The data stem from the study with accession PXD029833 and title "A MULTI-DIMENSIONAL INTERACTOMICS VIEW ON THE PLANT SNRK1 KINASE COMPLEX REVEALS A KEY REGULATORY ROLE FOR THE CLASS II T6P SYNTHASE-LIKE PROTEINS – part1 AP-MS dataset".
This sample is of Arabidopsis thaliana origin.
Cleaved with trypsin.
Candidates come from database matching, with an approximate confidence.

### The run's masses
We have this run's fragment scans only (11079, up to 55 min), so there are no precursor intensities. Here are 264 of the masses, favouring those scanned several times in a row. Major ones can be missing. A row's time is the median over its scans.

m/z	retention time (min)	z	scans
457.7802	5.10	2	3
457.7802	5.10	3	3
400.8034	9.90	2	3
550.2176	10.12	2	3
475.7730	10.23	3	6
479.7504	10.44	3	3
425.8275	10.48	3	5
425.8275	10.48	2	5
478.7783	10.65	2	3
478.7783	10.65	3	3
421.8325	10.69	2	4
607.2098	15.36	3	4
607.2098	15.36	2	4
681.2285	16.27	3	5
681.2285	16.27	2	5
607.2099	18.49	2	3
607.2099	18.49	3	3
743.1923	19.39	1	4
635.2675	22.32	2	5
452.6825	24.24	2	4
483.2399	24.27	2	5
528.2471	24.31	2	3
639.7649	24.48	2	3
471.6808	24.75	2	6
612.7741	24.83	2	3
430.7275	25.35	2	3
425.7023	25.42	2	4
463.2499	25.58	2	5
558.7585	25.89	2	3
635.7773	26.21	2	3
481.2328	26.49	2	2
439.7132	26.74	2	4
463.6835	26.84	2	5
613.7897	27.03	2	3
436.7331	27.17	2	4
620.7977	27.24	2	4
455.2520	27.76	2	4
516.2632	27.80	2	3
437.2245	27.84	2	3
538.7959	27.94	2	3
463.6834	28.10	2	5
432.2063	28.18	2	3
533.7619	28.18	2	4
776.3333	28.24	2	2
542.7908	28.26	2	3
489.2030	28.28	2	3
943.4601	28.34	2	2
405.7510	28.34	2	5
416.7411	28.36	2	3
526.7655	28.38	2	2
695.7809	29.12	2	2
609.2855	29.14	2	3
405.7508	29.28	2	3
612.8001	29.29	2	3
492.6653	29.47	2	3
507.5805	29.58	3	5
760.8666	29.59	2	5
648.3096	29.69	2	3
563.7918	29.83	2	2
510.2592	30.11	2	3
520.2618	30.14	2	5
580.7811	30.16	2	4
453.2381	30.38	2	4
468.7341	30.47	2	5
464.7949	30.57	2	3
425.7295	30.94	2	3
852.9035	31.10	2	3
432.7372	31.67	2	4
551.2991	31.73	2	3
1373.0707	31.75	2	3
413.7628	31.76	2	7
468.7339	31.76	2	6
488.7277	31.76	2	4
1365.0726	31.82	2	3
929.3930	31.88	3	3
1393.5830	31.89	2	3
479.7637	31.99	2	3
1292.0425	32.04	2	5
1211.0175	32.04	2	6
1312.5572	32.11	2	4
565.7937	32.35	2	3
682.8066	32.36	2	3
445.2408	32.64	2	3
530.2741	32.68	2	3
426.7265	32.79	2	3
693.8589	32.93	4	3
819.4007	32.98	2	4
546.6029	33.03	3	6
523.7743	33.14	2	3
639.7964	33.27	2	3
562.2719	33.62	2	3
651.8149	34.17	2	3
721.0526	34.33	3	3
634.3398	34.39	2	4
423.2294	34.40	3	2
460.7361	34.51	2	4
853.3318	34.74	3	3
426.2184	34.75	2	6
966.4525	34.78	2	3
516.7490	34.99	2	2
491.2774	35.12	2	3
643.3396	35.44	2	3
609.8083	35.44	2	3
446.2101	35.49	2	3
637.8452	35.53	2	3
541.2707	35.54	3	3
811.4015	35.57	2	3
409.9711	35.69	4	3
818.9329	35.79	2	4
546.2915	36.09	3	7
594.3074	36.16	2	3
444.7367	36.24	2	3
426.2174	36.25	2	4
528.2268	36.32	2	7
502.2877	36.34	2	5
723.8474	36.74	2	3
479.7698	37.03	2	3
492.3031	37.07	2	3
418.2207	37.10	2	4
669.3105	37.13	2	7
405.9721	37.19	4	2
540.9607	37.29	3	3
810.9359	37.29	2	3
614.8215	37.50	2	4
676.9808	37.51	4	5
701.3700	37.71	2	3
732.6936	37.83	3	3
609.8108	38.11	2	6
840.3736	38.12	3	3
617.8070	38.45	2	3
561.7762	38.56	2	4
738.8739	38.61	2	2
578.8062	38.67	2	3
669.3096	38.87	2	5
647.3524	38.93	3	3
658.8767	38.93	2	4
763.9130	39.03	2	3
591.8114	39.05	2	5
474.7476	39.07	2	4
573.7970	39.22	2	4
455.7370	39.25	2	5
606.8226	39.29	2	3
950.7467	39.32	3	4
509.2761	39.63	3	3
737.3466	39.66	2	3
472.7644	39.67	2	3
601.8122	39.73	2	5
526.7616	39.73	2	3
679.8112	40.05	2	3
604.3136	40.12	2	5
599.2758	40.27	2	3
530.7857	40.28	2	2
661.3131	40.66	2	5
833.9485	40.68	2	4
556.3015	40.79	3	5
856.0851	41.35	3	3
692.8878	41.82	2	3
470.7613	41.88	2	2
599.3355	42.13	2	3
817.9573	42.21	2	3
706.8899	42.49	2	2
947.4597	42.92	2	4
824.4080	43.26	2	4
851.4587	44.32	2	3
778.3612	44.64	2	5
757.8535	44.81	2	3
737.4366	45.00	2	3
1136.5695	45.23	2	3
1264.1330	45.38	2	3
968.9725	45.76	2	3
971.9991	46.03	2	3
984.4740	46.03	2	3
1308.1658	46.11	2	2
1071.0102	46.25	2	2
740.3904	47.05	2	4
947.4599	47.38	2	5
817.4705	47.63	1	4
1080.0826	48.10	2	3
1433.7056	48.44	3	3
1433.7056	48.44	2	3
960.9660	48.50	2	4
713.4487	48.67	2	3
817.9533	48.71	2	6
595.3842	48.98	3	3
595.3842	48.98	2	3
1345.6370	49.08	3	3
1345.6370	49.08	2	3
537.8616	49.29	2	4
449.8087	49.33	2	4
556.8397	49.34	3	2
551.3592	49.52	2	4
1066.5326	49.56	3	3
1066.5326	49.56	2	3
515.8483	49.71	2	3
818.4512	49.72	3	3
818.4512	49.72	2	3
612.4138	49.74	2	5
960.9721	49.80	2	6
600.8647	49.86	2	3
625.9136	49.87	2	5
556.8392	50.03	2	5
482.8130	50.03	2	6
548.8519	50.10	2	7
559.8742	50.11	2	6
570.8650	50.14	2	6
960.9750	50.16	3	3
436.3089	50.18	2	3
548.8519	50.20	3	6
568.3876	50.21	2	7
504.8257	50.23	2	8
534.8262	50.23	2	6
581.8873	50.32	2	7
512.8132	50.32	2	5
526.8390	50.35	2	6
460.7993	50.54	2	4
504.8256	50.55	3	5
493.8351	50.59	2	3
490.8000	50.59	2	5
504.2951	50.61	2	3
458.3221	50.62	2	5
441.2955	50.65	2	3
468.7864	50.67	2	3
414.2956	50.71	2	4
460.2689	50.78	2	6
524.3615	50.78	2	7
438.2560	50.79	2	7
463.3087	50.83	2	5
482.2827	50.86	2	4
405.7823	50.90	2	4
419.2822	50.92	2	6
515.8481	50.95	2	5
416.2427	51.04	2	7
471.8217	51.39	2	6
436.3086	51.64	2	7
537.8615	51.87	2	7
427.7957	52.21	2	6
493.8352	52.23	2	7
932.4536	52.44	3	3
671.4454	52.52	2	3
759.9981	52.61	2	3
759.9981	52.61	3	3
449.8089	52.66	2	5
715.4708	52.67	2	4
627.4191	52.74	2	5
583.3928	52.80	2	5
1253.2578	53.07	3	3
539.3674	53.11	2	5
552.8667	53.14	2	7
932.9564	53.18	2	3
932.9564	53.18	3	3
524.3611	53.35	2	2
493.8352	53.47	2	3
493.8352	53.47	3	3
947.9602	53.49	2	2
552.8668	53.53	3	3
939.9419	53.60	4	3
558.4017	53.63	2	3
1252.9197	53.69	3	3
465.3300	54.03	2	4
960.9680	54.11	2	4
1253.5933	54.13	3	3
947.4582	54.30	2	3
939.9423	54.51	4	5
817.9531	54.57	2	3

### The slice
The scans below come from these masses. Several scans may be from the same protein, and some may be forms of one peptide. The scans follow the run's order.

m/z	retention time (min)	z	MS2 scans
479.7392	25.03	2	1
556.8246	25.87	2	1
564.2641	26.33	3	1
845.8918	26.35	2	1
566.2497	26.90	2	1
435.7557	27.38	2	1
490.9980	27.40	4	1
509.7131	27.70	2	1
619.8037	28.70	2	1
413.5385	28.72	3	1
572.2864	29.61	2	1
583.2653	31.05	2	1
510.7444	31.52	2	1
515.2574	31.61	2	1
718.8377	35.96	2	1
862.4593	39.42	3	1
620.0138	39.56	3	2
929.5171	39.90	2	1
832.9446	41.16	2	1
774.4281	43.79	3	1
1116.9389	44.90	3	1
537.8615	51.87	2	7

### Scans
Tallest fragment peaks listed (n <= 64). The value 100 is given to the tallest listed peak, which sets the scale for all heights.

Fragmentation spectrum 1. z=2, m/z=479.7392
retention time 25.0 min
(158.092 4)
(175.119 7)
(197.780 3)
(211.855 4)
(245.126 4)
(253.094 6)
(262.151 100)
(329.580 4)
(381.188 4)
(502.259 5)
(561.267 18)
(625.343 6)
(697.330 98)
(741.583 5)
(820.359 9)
Fragment annotation: 175.119 = y1 | 262.151 = y2 | 561.267 = y5 | 697.330 = b7 | 158.092 = y1-NH3 | 245.126 = y2-NH3 | 381.188 = b4-NH3
Peptide call: GPSRPSDSR (probable, 90%)

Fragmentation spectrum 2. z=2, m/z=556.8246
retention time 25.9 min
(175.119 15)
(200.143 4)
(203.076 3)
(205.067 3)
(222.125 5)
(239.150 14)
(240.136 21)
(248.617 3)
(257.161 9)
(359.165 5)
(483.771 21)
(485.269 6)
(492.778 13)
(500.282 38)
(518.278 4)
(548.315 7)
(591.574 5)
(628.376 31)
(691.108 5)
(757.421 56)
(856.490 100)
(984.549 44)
Fragment annotation: 175.119 = y1 | 500.282 = y4 | 628.376 = y5 | 757.421 = y6 | 856.490 = y7 | 984.549 = y8 | 492.778 = y8++ | 257.161 = b2 | 485.269 = b4 | 483.771 = y8-H2O++ | 239.150 = b2-H2O | 240.136 = b2-NH3 | 548.315 = precursor-NH3++
Peptide call: KQVEKPVER (confident, 99%)

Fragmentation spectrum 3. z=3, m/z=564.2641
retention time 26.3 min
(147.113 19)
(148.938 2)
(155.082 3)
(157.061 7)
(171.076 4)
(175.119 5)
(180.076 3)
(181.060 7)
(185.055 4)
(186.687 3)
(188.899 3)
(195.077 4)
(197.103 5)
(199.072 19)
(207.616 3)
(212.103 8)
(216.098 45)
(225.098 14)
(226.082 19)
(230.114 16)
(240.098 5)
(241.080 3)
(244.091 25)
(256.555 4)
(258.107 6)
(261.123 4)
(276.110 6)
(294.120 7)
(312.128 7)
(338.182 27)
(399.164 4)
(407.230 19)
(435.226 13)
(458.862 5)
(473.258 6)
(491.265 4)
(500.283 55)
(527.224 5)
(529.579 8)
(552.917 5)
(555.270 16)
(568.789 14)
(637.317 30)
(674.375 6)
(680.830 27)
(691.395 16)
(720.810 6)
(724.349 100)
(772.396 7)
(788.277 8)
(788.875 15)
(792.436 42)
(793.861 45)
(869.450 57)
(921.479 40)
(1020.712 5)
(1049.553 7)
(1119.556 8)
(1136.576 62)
Fragment annotation: 147.113 = y1 | 407.230 = y3 | 691.395 = y5 | 792.436 = y6 | 921.479 = y7 | 1049.553 = y8 | 1136.576 = y9 | 568.789 = y9++ | 637.317 = y10++ | 680.830 = y11++ | 724.349 = y12++ | 788.875 = y13++ | 244.091 = b2 | 1119.556 = y9-NH3 | 226.082 = b2-H2O | 216.098 = a2 | 197.103 = SH-CO internal | 212.103 = TQ-H2O internal | 225.098 = SH internal | 230.114 = TQ internal | 240.098 = QE-H2O internal | 258.107 = QE internal | 261.123 = PY internal | 294.120 = SSH-H2O internal | 312.128 = SSH internal | 399.164 = SSHS internal
Peptide call: NESSHSQETQRPYK (confident, 99%)

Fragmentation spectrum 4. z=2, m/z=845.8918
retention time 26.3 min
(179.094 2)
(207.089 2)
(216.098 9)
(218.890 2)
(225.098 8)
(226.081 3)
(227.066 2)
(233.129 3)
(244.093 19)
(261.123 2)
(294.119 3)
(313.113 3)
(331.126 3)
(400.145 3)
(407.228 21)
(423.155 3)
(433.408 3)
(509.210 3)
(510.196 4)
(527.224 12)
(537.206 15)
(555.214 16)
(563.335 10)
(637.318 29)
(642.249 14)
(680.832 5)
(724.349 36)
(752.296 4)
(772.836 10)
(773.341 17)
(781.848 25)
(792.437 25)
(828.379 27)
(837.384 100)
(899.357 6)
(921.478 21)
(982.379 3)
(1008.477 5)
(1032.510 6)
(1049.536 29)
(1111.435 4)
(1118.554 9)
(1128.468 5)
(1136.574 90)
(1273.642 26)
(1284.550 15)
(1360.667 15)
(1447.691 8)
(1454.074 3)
Same neutral mass as scan 3, at another charge and at about the same time. The peaks in common include scan 3's y3, y6, y7, y8, y9, y10++, y11++ and y12++.
Fragment annotation: 407.228 = y3 | 563.335 = y4 | 792.437 = y6 | 921.478 = y7 | 1049.536 = y8 | 1136.574 = y9 | 1273.642 = y10 | 637.318 = y10++ | 1360.667 = y11 | 680.832 = y11++ | 1447.691 = y12 | 724.349 = y12++ | 244.093 = b2 | 331.126 = b3 | 555.214 = b5 | 642.249 = b6 | 899.357 = b8 | 1128.468 = b10 | 1284.550 = b11 | 772.836 = b13++ | 1032.510 = y8-NH3 | 1118.554 = y9-H2O | 226.081 = b2-H2O | 227.066 = b2-NH3 | 313.113 = b3-H2O | 400.145 = b4-H2O | 537.206 = b5-H2O | 752.296 = b7-H2O | 982.379 = b9-H2O | 1111.435 = b10-NH3 | 216.098 = a2 | 527.224 = a5 | 837.384 = precursor-NH3++ | 207.089 = SH-H2O internal | 225.098 = SH internal | 233.129 = PY-CO internal | 261.123 = PY internal | 773.341 = b13++ isotope
Peptide call: NESSHSQETQRPYK (confident, 99%)

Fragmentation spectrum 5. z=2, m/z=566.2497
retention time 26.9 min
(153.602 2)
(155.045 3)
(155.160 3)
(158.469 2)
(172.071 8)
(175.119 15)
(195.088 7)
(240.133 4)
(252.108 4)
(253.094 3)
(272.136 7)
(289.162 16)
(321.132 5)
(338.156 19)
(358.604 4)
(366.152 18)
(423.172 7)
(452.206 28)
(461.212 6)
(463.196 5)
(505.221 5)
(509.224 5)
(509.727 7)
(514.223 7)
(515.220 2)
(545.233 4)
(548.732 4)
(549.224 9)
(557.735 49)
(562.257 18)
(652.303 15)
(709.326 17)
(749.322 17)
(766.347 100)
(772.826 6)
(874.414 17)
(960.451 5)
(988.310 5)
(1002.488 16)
Fragment annotation: 289.162 = y2 | 461.212 = y4 | 562.257 = y5 | 709.326 = y6 | 766.347 = y7 | 452.206 = y8++ | 509.224 = y10++ | 172.071 = b2 | 366.152 = b4 | 423.172 = b5 | 272.136 = y2-NH3 | 545.233 = y5-NH3 | 749.322 = y7-NH3 | 155.045 = b2-NH3 | 338.156 = a4 | 557.735 = precursor-NH3++ | 195.088 = GH internal | 252.108 = GGH internal
Peptide call: NGGHGFTGDRN (confident, 99%)

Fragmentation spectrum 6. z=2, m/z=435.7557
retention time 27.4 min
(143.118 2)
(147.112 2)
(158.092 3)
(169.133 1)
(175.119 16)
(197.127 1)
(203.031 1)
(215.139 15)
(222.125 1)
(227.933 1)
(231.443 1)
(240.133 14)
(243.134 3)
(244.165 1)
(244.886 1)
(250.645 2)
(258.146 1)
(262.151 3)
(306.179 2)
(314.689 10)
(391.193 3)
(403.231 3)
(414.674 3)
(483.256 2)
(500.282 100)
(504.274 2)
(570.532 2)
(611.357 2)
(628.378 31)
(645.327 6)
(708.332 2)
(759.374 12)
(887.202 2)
Fragment annotation: 175.119 = y1 | 403.231 = y3 | 500.282 = y4 | 250.645 = y4++ | 628.378 = y5 | 314.689 = y5++ | 243.134 = b2 | 158.092 = y1-NH3 | 483.256 = y4-NH3 | 611.357 = y5-NH3 | 306.179 = y5-NH3++ | 215.139 = a2 | 169.133 = PV-CO internal | 197.127 = PV internal | 240.133 = EK-H2O internal | 258.146 = EK internal
Peptide call: LEKPVER (probable, 90%)

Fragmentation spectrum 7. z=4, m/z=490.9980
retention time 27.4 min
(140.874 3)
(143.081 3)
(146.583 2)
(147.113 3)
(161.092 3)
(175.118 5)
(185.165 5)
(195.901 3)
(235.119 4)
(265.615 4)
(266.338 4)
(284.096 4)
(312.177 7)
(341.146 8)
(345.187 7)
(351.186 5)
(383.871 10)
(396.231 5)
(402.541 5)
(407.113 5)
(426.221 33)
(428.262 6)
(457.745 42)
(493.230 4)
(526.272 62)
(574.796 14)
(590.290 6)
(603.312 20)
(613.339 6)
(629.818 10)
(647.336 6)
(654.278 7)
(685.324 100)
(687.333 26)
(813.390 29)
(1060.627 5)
Fragment annotation: 175.118 = y1 | 493.230 = y5 | 590.290 = y6 | 687.333 = y7 | 457.745 = y9++ | 526.272 = y10++ | 351.186 = y10+++ | 574.796 = y11++ | 603.312 = y12++ | 402.541 = y12+++ | 426.221 = y13+++ | 345.187 = b3 | 685.324 = b6 | 813.390 = b8 | 629.818 = y13-H2O++ | 161.092 = a2 | 235.119 = PH internal | 341.146 = PQD internal
Peptide call: STRPQDAGPHARPPSSSGR (confident, 99%)

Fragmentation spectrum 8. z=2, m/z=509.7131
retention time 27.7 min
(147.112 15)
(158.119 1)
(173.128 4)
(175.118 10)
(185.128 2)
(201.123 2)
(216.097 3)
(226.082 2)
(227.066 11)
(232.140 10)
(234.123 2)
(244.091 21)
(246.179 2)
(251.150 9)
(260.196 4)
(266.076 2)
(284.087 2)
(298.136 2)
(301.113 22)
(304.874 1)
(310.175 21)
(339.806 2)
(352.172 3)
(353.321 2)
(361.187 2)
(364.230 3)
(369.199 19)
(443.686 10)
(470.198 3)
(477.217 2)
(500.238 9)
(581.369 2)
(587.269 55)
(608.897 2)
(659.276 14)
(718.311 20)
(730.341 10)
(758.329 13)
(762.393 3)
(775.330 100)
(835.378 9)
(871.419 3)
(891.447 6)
Fragment annotation: 175.118 = y1 | 232.140 = y2 | 369.199 = y3 | 500.238 = y4 | 587.269 = y5 | 718.311 = y6 | 775.330 = y7 | 244.091 = b2 | 301.113 = b3 | 352.172 = y3-NH3 | 443.686 = y8-NH3++ | 226.082 = b2-H2O | 227.066 = b2-NH3 | 284.087 = b3-NH3 | 216.097 = a2
Peptide call: DQGMSMHGR (confident, 99%)

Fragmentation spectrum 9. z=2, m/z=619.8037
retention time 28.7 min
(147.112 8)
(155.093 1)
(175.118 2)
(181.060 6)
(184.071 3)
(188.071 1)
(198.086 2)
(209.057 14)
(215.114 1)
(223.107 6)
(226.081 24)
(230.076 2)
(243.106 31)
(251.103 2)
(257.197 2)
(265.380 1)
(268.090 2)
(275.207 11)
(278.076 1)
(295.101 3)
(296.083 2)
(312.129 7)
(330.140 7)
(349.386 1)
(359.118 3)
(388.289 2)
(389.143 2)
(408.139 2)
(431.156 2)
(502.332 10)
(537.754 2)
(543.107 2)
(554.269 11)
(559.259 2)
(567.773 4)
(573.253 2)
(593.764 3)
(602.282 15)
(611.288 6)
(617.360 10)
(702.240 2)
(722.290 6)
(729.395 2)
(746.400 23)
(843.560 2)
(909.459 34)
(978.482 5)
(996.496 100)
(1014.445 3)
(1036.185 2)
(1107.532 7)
Fragment annotation: 147.112 = y1 | 275.207 = y2 | 388.289 = y3 | 502.332 = y4 | 617.360 = y5 | 746.400 = y6 | 909.459 = y7 | 996.496 = y8 | 243.106 = b2 | 330.140 = b3 | 257.197 = y2-H2O | 978.482 = y8-H2O | 1107.532 = y9-NH3 | 554.269 = y9-NH3++ | 226.081 = b2-NH3 | 312.129 = b3-H2O | 215.114 = a2 | 611.288 = precursor-NH3++ | 223.107 = SY-CO internal | 230.076 = DN internal | 251.103 = SY internal | 359.118 = EDN internal | 408.139 = YED internal
Peptide call: NQSYEDNIKK (confident, 99%)

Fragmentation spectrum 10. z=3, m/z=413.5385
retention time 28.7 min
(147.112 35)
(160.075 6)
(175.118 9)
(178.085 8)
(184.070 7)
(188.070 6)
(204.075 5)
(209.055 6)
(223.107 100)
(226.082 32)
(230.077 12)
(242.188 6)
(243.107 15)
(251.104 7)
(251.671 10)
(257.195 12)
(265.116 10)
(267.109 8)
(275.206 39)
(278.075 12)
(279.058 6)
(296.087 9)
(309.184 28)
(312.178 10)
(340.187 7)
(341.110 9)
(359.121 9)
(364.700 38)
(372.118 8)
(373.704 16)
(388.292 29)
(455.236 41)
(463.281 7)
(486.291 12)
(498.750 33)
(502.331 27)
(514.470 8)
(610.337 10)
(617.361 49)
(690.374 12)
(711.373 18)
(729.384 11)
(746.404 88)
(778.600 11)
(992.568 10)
The same neutral mass as scan 9, in a different charge state and at about the same time. The peaks in common include scan 9's b2, y1, y2, y3, y4, y5 and y6.
Fragment annotation: 147.112 = y1 | 275.206 = y2 | 388.292 = y3 | 502.331 = y4 | 251.671 = y4++ | 617.361 = y5 | 309.184 = y5++ | 746.404 = y6 | 373.704 = y6++ | 455.236 = y7++ | 498.750 = y8++ | 243.107 = b2 | 257.195 = y2-H2O | 729.384 = y6-NH3 | 364.700 = y6-H2O++ | 226.082 = b2-NH3 | 223.107 = SY-CO internal | 230.077 = DN internal | 251.104 = SY internal | 341.110 = EDN-H2O internal | 359.121 = EDN internal
Peptide call: NQSYEDNIKK (confident, 99%)

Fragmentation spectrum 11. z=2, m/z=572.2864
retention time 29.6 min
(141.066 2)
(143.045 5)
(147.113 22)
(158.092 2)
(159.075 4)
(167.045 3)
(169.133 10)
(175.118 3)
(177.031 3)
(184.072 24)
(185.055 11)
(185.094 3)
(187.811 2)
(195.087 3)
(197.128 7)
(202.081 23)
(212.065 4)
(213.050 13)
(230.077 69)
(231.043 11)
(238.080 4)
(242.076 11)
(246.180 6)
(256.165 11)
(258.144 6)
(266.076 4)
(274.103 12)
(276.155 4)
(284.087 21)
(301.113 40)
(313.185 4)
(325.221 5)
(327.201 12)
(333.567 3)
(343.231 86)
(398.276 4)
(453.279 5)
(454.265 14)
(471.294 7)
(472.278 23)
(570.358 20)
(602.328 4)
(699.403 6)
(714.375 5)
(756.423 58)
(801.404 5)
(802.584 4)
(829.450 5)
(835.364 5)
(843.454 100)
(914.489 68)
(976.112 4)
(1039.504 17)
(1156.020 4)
Fragment annotation: 147.113 = y1 | 246.180 = y2 | 343.231 = y3 | 471.294 = y4 | 570.358 = y5 | 699.403 = y6 | 756.423 = y7 | 843.454 = y8 | 914.489 = y9 | 230.077 = b2 | 301.113 = b3 | 325.221 = y3-H2O | 453.279 = y4-H2O | 454.265 = y4-NH3 | 212.065 = b2-H2O | 213.050 = b2-NH3 | 284.087 = b3-NH3 | 202.081 = a2 | 141.066 = AS-H2O internal | 159.075 = AS internal | 169.133 = PV-CO internal | 197.128 = PV internal | 274.103 = DAS internal
Peptide call: NDASGEVQPVK (confident, 99%)

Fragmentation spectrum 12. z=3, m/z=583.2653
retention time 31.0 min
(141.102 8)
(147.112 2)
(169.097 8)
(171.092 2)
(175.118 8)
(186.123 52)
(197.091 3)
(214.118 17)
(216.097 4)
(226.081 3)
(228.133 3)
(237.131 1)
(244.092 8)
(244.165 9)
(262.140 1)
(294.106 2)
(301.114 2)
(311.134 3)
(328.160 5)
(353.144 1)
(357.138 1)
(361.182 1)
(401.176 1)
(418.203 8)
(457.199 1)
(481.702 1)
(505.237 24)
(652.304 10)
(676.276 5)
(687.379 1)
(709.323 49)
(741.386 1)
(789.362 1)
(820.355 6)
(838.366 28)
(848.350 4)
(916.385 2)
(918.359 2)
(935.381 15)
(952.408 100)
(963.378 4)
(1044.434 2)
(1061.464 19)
Fragment annotation: -
Peptide call: unassigned
Seems to contain ions of: NVNEGFSGGER/2 at m/z 583.27, with 175.118 = y1 | 214.118 = b2 | 328.160 = b3 | 361.182 = y3 | 418.203 = y4 | 505.237 = y5 | 652.304 = y6 | 709.323 = y7 | 838.366 = y8 | 952.408 = y9

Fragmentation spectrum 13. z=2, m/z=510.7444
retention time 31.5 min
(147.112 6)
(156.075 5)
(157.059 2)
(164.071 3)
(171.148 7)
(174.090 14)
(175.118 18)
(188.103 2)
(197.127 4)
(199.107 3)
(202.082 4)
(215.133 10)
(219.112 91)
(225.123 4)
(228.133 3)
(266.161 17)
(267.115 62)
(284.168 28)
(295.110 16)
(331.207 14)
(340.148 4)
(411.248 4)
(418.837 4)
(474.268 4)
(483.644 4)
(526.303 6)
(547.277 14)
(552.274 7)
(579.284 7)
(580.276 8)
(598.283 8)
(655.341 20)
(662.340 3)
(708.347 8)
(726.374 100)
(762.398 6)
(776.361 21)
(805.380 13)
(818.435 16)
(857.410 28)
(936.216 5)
Fragment annotation: 147.112 = y1 | 284.168 = y2 | 526.303 = y4 | 655.341 = y5 | 726.374 = y6 | 857.410 = y7 | 295.110 = b2 | 266.161 = y2-H2O | 267.115 = a2
Peptide call: YMAELEHK (confident, 99%)

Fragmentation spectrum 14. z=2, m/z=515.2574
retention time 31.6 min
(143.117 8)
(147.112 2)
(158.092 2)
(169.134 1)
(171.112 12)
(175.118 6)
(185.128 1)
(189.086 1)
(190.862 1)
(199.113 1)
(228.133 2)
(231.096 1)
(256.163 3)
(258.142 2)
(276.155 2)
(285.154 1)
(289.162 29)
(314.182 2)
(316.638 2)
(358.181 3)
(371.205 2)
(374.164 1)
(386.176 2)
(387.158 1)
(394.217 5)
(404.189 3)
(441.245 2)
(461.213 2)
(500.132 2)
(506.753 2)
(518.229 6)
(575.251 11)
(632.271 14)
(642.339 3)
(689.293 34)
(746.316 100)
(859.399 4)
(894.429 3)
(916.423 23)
Fragment annotation: 175.118 = y1 | 289.162 = y3 | 404.189 = y4 | 461.213 = y5 | 518.229 = y6 | 575.251 = y7 | 632.271 = y8 | 316.638 = y8++ | 689.293 = y9 | 746.316 = y10 | 859.399 = y11 | 916.423 = y12 | 171.112 = b2 | 158.092 = y1-NH3 | 386.176 = y4-H2O | 387.158 = y4-NH3 | 143.117 = a2 | 228.133 = GIG internal | 285.154 = GIGG internal
Peptide call: IGIGGGGGGN[Deamidated]GGR (confident, 99%)

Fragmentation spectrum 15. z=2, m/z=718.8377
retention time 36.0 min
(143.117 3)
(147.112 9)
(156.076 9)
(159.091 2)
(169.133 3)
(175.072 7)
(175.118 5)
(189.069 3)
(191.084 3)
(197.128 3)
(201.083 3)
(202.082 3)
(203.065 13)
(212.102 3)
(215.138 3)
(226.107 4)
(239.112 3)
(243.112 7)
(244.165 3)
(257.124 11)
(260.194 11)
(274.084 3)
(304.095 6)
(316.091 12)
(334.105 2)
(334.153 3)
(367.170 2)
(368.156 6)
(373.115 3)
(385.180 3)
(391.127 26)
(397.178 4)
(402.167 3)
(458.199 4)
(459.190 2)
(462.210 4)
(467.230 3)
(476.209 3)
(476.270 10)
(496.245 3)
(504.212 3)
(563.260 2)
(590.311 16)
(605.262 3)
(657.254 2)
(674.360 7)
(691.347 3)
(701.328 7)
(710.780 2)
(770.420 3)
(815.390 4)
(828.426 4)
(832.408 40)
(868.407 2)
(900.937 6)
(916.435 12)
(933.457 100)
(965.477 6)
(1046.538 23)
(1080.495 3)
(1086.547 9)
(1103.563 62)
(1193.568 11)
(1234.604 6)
Fragment annotation: 147.112 = y1 | 260.194 = y2 | 476.270 = y4 | 590.311 = y5 | 832.408 = y7 | 933.457 = y8 | 467.230 = y8++ | 1046.538 = y9 | 1103.563 = y10 | 1234.604 = y11 | 203.065 = b2 | 334.105 = b3 | 391.127 = b4 | 504.212 = b5 | 605.262 = b6 | 815.390 = y7-NH3 | 916.435 = y8-NH3 | 1086.547 = y10-NH3 | 316.091 = b3-H2O | 373.115 = b4-H2O | 175.072 = a2 | 189.069 = MG internal | 197.128 = LT-H2O internal | 202.082 = NS internal | 215.138 = LT internal | 458.199 = TNQN internal
Peptide call: DSMGLTNQNSELK (confident, 99%)

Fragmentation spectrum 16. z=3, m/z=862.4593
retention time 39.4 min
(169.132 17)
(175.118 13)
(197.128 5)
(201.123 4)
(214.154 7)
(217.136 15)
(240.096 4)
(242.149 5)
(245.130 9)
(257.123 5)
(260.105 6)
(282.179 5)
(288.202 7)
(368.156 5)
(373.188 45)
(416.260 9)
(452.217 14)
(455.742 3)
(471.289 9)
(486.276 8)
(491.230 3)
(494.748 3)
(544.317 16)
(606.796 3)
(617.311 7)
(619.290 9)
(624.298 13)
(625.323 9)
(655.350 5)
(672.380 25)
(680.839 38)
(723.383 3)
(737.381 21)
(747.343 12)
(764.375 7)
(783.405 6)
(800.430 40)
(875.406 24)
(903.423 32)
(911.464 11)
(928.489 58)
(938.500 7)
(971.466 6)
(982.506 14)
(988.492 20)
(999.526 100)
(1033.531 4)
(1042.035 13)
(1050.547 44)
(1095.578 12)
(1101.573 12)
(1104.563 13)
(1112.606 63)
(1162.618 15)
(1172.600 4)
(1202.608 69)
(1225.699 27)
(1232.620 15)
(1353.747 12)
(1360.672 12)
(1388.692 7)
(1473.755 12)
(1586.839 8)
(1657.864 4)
Fragment annotation: 175.118 = y1 | 288.202 = y2 | 416.260 = y3 | 544.317 = y4 | 672.380 = y5 | 800.430 = y6 | 928.489 = y7 | 999.526 = y8 | 1112.606 = y9 | 1225.699 = y10 | 1353.747 = y11 | 1050.547 = y17++ | 245.130 = b2 | 373.188 = b3 | 486.276 = b4 | 1104.563 = b9 | 1232.620 = b10 | 1360.672 = b11 | 680.839 = b11++ | 1473.755 = b12 | 737.381 = b12++ | 1586.839 = b13 | 1657.864 = b14 | 655.350 = y5-NH3 | 783.405 = y6-NH3 | 911.464 = y7-NH3 | 982.506 = y8-NH3 | 1095.578 = y9-NH3 | 1042.035 = y17-NH3++ | 1162.618 = y19-NH3++ | 217.136 = a2 | 214.154 = QL-CO internal | 242.149 = QL internal | 257.123 = QQ internal | 260.105 = MQ internal | 491.230 = PQHQ internal | 619.290 = PQHQQ internal
Peptide call: LMQLPQHQQQQLLAQQQQQLR (confident, 99%)

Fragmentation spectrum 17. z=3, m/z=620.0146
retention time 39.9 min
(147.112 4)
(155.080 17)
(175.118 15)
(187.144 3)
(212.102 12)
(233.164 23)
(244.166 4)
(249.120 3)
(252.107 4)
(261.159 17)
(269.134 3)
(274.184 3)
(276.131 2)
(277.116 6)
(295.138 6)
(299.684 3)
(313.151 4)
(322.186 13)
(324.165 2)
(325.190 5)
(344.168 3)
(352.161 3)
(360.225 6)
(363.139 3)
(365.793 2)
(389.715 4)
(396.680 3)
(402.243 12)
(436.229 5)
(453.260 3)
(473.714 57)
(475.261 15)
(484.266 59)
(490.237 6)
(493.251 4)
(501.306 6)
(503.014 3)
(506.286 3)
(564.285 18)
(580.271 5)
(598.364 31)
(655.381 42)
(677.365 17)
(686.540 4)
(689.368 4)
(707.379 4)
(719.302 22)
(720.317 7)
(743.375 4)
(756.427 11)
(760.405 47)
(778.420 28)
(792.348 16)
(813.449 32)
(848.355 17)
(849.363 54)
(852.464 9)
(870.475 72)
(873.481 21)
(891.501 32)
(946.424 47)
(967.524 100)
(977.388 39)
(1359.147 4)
Fragment annotation: 175.118 = y1 | 274.184 = y2 | 402.243 = y3 | 501.306 = y4 | 598.364 = y5 | 299.684 = y5++ | 655.381 = y6 | 756.427 = y7 | 813.449 = y8 | 870.475 = y9 | 967.524 = y10 | 484.266 = y10++ | 322.186 = b3 | 436.229 = b4 | 564.285 = b5 | 677.365 = b6 | 778.420 = b7 | 389.715 = b7++ | 891.501 = b8 | 852.464 = y9-H2O | 475.261 = y10-H2O++ | 760.405 = b7-H2O | 873.481 = b8-H2O | 155.080 = PG internal | 212.102 = PGG internal | 252.107 = HN internal | 313.151 = PGGT internal | 493.251 = LHNQ internal
Peptide call: ALHNQITLPGGTGPVQVR (confident, 99%)

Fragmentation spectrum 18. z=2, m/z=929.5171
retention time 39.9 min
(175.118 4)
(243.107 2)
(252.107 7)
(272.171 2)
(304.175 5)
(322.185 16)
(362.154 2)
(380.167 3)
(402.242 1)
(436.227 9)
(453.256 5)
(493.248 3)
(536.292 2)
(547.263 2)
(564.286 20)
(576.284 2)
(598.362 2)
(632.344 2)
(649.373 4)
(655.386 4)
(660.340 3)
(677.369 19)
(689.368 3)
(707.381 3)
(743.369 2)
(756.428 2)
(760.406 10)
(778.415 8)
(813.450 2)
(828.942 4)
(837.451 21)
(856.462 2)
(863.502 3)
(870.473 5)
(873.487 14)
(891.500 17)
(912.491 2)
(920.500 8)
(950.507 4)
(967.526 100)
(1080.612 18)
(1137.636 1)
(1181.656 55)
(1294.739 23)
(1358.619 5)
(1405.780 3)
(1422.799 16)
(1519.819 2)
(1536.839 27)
The same neutral mass as scan 17, at another charge and at about the same time. Recurring here: that scan's y1, y3, y5, y6, y7, y8, y9 and y10.
Fragment annotation: 175.118 = y1 | 402.242 = y3 | 598.362 = y5 | 655.386 = y6 | 756.428 = y7 | 813.450 = y8 | 870.473 = y9 | 967.526 = y10 | 1080.612 = y11 | 1181.656 = y12 | 1294.739 = y13 | 1422.799 = y14 | 1536.839 = y15 | 837.451 = y16++ | 322.185 = b3 | 436.227 = b4 | 564.286 = b5 | 677.369 = b6 | 778.415 = b7 | 891.500 = b8 | 950.507 = y10-NH3 | 1405.780 = y14-NH3 | 1519.819 = y15-NH3 | 828.942 = y16-NH3++ | 304.175 = b3-H2O | 547.263 = b5-NH3 | 660.340 = b6-NH3 | 760.406 = b7-H2O | 873.487 = b8-H2O | 536.292 = a5 | 649.373 = a6 | 863.502 = a8 | 920.500 = precursor-H2O++ | 243.107 = NQ internal | 252.107 = HN internal | 380.167 = HNQ internal | 493.248 = LHNQ internal
Peptide call: ALHNQITLPGGTGPVQVR (confident, 99%)

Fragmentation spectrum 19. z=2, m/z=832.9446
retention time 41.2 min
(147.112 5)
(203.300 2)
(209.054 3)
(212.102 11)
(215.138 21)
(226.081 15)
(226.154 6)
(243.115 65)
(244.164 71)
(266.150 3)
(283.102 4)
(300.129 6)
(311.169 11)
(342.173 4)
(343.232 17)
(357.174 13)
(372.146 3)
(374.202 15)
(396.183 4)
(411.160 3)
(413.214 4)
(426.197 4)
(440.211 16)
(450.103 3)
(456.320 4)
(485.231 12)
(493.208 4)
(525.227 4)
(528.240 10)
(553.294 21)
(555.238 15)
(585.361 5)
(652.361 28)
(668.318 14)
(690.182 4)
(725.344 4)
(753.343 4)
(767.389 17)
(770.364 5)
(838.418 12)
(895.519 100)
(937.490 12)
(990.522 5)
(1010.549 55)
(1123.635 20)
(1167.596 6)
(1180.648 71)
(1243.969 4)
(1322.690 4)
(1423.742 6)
Fragment annotation: 147.112 = y1 | 244.164 = y2 | 343.232 = y3 | 456.320 = y4 | 585.361 = y5 | 895.519 = y8 | 1010.549 = y9 | 1123.635 = y10 | 1180.648 = y11 | 357.174 = b3 | 485.231 = b4 | 770.364 = b7 | 226.154 = y2-H2O | 767.389 = y14-H2O++ | 525.227 = b5-NH3 | 753.343 = b7-NH3 | 215.138 = a2 | 212.102 = PN internal | 300.129 = NQG internal | 311.169 = PNV internal | 372.146 = ENQ internal | 413.214 = NQGL internal | 426.197 = DPNV internal | 440.211 = LDPN internal | 553.294 = PNVEI internal | 652.361 = PNVEIV internal
Peptide call: LENQGLDPNVEIVPK (confident, 99%)

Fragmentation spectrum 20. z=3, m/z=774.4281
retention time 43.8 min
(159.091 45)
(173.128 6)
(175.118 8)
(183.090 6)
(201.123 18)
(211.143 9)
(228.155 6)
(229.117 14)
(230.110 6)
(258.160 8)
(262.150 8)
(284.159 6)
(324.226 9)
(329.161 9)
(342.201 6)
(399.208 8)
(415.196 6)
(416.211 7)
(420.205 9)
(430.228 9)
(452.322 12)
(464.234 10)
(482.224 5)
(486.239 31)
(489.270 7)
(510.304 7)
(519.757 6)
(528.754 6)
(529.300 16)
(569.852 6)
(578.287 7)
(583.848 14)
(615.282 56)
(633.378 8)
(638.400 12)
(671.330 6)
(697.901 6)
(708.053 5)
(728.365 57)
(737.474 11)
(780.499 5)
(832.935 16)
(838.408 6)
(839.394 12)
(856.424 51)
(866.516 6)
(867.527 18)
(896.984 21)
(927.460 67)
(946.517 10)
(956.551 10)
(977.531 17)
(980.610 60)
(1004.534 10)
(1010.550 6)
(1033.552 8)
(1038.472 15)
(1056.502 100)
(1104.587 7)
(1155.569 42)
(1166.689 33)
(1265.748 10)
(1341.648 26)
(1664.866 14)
Fragment annotation: 175.118 = y1 | 262.150 = y2 | 399.208 = y3 | 486.239 = y4 | 615.282 = y5 | 728.365 = y6 | 856.424 = y7 | 927.460 = y8 | 464.234 = y8++ | 1056.502 = y9 | 528.754 = y9++ | 1155.569 = y10 | 578.287 = y10++ | 1341.648 = y11 | 671.330 = y11++ | 1664.866 = y14 | 832.935 = y14++ | 896.984 = y15++ | 946.517 = y16++ | 1010.550 = y17++ | 1104.587 = y19++ | 201.123 = b2 | 430.228 = b4 | 529.300 = b5 | 867.527 = b8 | 980.610 = b9 | 1166.689 = b10 | 583.848 = b10++ | 1265.748 = b11 | 633.378 = b11++ | 697.901 = b12++ | 838.408 = y7-H2O | 839.394 = y7-NH3 | 420.205 = y7-NH3++ | 284.159 = b3-H2O | 173.128 = a2 | 211.143 = PL internal | 229.117 = VE internal | 230.110 = TQ internal | 324.226 = PLI internal | 415.196 = WVE internal | 416.211 = STQV internal | 452.322 = KPLI internal | 510.304 = PLIW internal | 159.091 = immonium W
Peptide call: LSTQVKPLIWVEAQIESHSR (confident, 99%)

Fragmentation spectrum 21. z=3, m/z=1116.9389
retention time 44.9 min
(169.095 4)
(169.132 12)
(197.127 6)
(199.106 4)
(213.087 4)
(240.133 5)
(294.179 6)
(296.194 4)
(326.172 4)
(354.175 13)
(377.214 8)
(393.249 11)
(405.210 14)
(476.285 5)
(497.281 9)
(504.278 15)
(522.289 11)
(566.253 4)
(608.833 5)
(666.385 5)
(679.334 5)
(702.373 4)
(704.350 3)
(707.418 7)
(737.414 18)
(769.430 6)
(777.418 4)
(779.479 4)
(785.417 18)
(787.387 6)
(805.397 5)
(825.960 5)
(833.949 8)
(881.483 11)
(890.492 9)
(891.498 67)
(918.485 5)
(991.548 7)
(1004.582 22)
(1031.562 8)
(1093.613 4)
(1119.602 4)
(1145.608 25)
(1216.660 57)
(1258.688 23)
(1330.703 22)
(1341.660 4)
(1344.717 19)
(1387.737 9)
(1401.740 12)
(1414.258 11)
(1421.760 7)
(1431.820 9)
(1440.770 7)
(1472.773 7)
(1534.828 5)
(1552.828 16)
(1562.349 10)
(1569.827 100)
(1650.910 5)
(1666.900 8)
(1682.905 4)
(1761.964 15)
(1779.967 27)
Fragment annotation: 393.249 = y3 | 197.127 = y3++ | 1440.770 = y13 | 1682.905 = y15 | 1779.967 = y16 | 890.492 = y16++ | 1421.760 = y25++ | 504.278 = b5 | 326.172 = y6-NH3++ | 1761.964 = y16-H2O | 881.483 = y16-H2O++ | 1330.703 = b24-H2O++ | 476.285 = a5
Peptide call: VVFSAVGFVWDVFIPKNFETGLPKGFAFVK at M+3 (possible, 50%) / other (possible, 50%)

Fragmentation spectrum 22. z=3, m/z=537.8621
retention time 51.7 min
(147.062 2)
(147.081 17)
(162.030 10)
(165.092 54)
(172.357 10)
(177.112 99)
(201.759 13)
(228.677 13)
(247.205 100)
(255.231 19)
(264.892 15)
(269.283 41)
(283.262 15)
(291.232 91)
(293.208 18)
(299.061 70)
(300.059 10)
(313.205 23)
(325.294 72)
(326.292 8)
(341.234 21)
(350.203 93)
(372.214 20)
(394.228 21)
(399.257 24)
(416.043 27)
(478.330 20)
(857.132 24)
Fragment annotation: -
Peptide call: no peptide assigned

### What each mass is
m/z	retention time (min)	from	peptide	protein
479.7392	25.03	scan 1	GPSRPSDSR	Flowering time control protein FCA (A0A5S9XUY3)
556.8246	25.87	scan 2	KQVEKPVER	hypothetical protein (A0A7G2E7Z7)
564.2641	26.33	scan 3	NESSHSQETQRPYK	MOS1
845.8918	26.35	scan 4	NESSHSQETQRPYK	MOS1
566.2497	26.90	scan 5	NGGHGFTGDRN	MOS1
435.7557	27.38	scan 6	LEKPVER	hypothetical protein (A0A7G2E7Z7)
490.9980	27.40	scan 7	STRPQDAGPHARPPSSSGR	MOS1
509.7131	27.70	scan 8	DQGMSMHGR	MOS1
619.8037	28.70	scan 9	NQSYEDNIKK	NCBP
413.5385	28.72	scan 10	NQSYEDNIKK	NCBP
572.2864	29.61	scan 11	NDASGEVQPVK	MOS1
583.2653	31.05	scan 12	not assigned	-
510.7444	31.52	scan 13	YMAELEHK	BZIP30
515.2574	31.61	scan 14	IGIGGGGGGN[Deamidated]GGR	Flowering time control protein FCA (A0A5S9XUY3)
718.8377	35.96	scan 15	DSMGLTNQNSELK	BZIP30
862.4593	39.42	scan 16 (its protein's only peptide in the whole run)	LMQLPQHQQQQLLAQQQQQLR	MED8 (rests on one peptide)
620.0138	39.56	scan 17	ALHNQITLPGGTGPVQVR	Flowering time control protein FCA (A0A5S9XUY3)
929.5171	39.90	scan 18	ALHNQITLPGGTGPVQVR	Flowering time control protein FCA (A0A5S9XUY3)
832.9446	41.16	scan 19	LENQGLDPNVEIVPK	MOS1
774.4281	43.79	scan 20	LSTQVKPLIWVEAQIESHSR	AP1M2
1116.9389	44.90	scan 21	VVFSAVGFVWDVFIPKNFETGLPKGFAFVK at M+3 (only a guess)	hypothetical protein (A0A7G2E7Z7), if the peptide is right
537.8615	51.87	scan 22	likely an ethoxylated polymer, in a series with steps of C2H4O	-

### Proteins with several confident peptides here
- Scans 1, 14, 17 and 18: 3 peptides of Flowering time control protein FCA (C24_LOCUS18204, A0A5S9XUY3). These scans cover residues 62-70, 94-106 and 306-323 of its 873 residues.
- Scans 2 and 6: 2 peptides of hypothetical protein (AT9943_LOCUS7311, A0A7G2E7Z7). These scans cover residues 1136-1142 and 1152-1160 of its 2347 residues. Scan 21 may belong here too.
- Scans 3, 4, 5, 7, 8, 11 and 19: 6 peptides of Protein MODIFIER OF SNC1 1 (MOS1, Q9SB63). These scans cover residues 38-52, 205-223, 426-439, 486-496, 1167-1175 and 1402-1412 of its 1412 residues.
- Scans 13 and 15: 2 peptides of bZIP transcription factor 30 (BZIP30, Q9SIG8). These scans cover residues 394-401 and 422-434 of its 519 residues.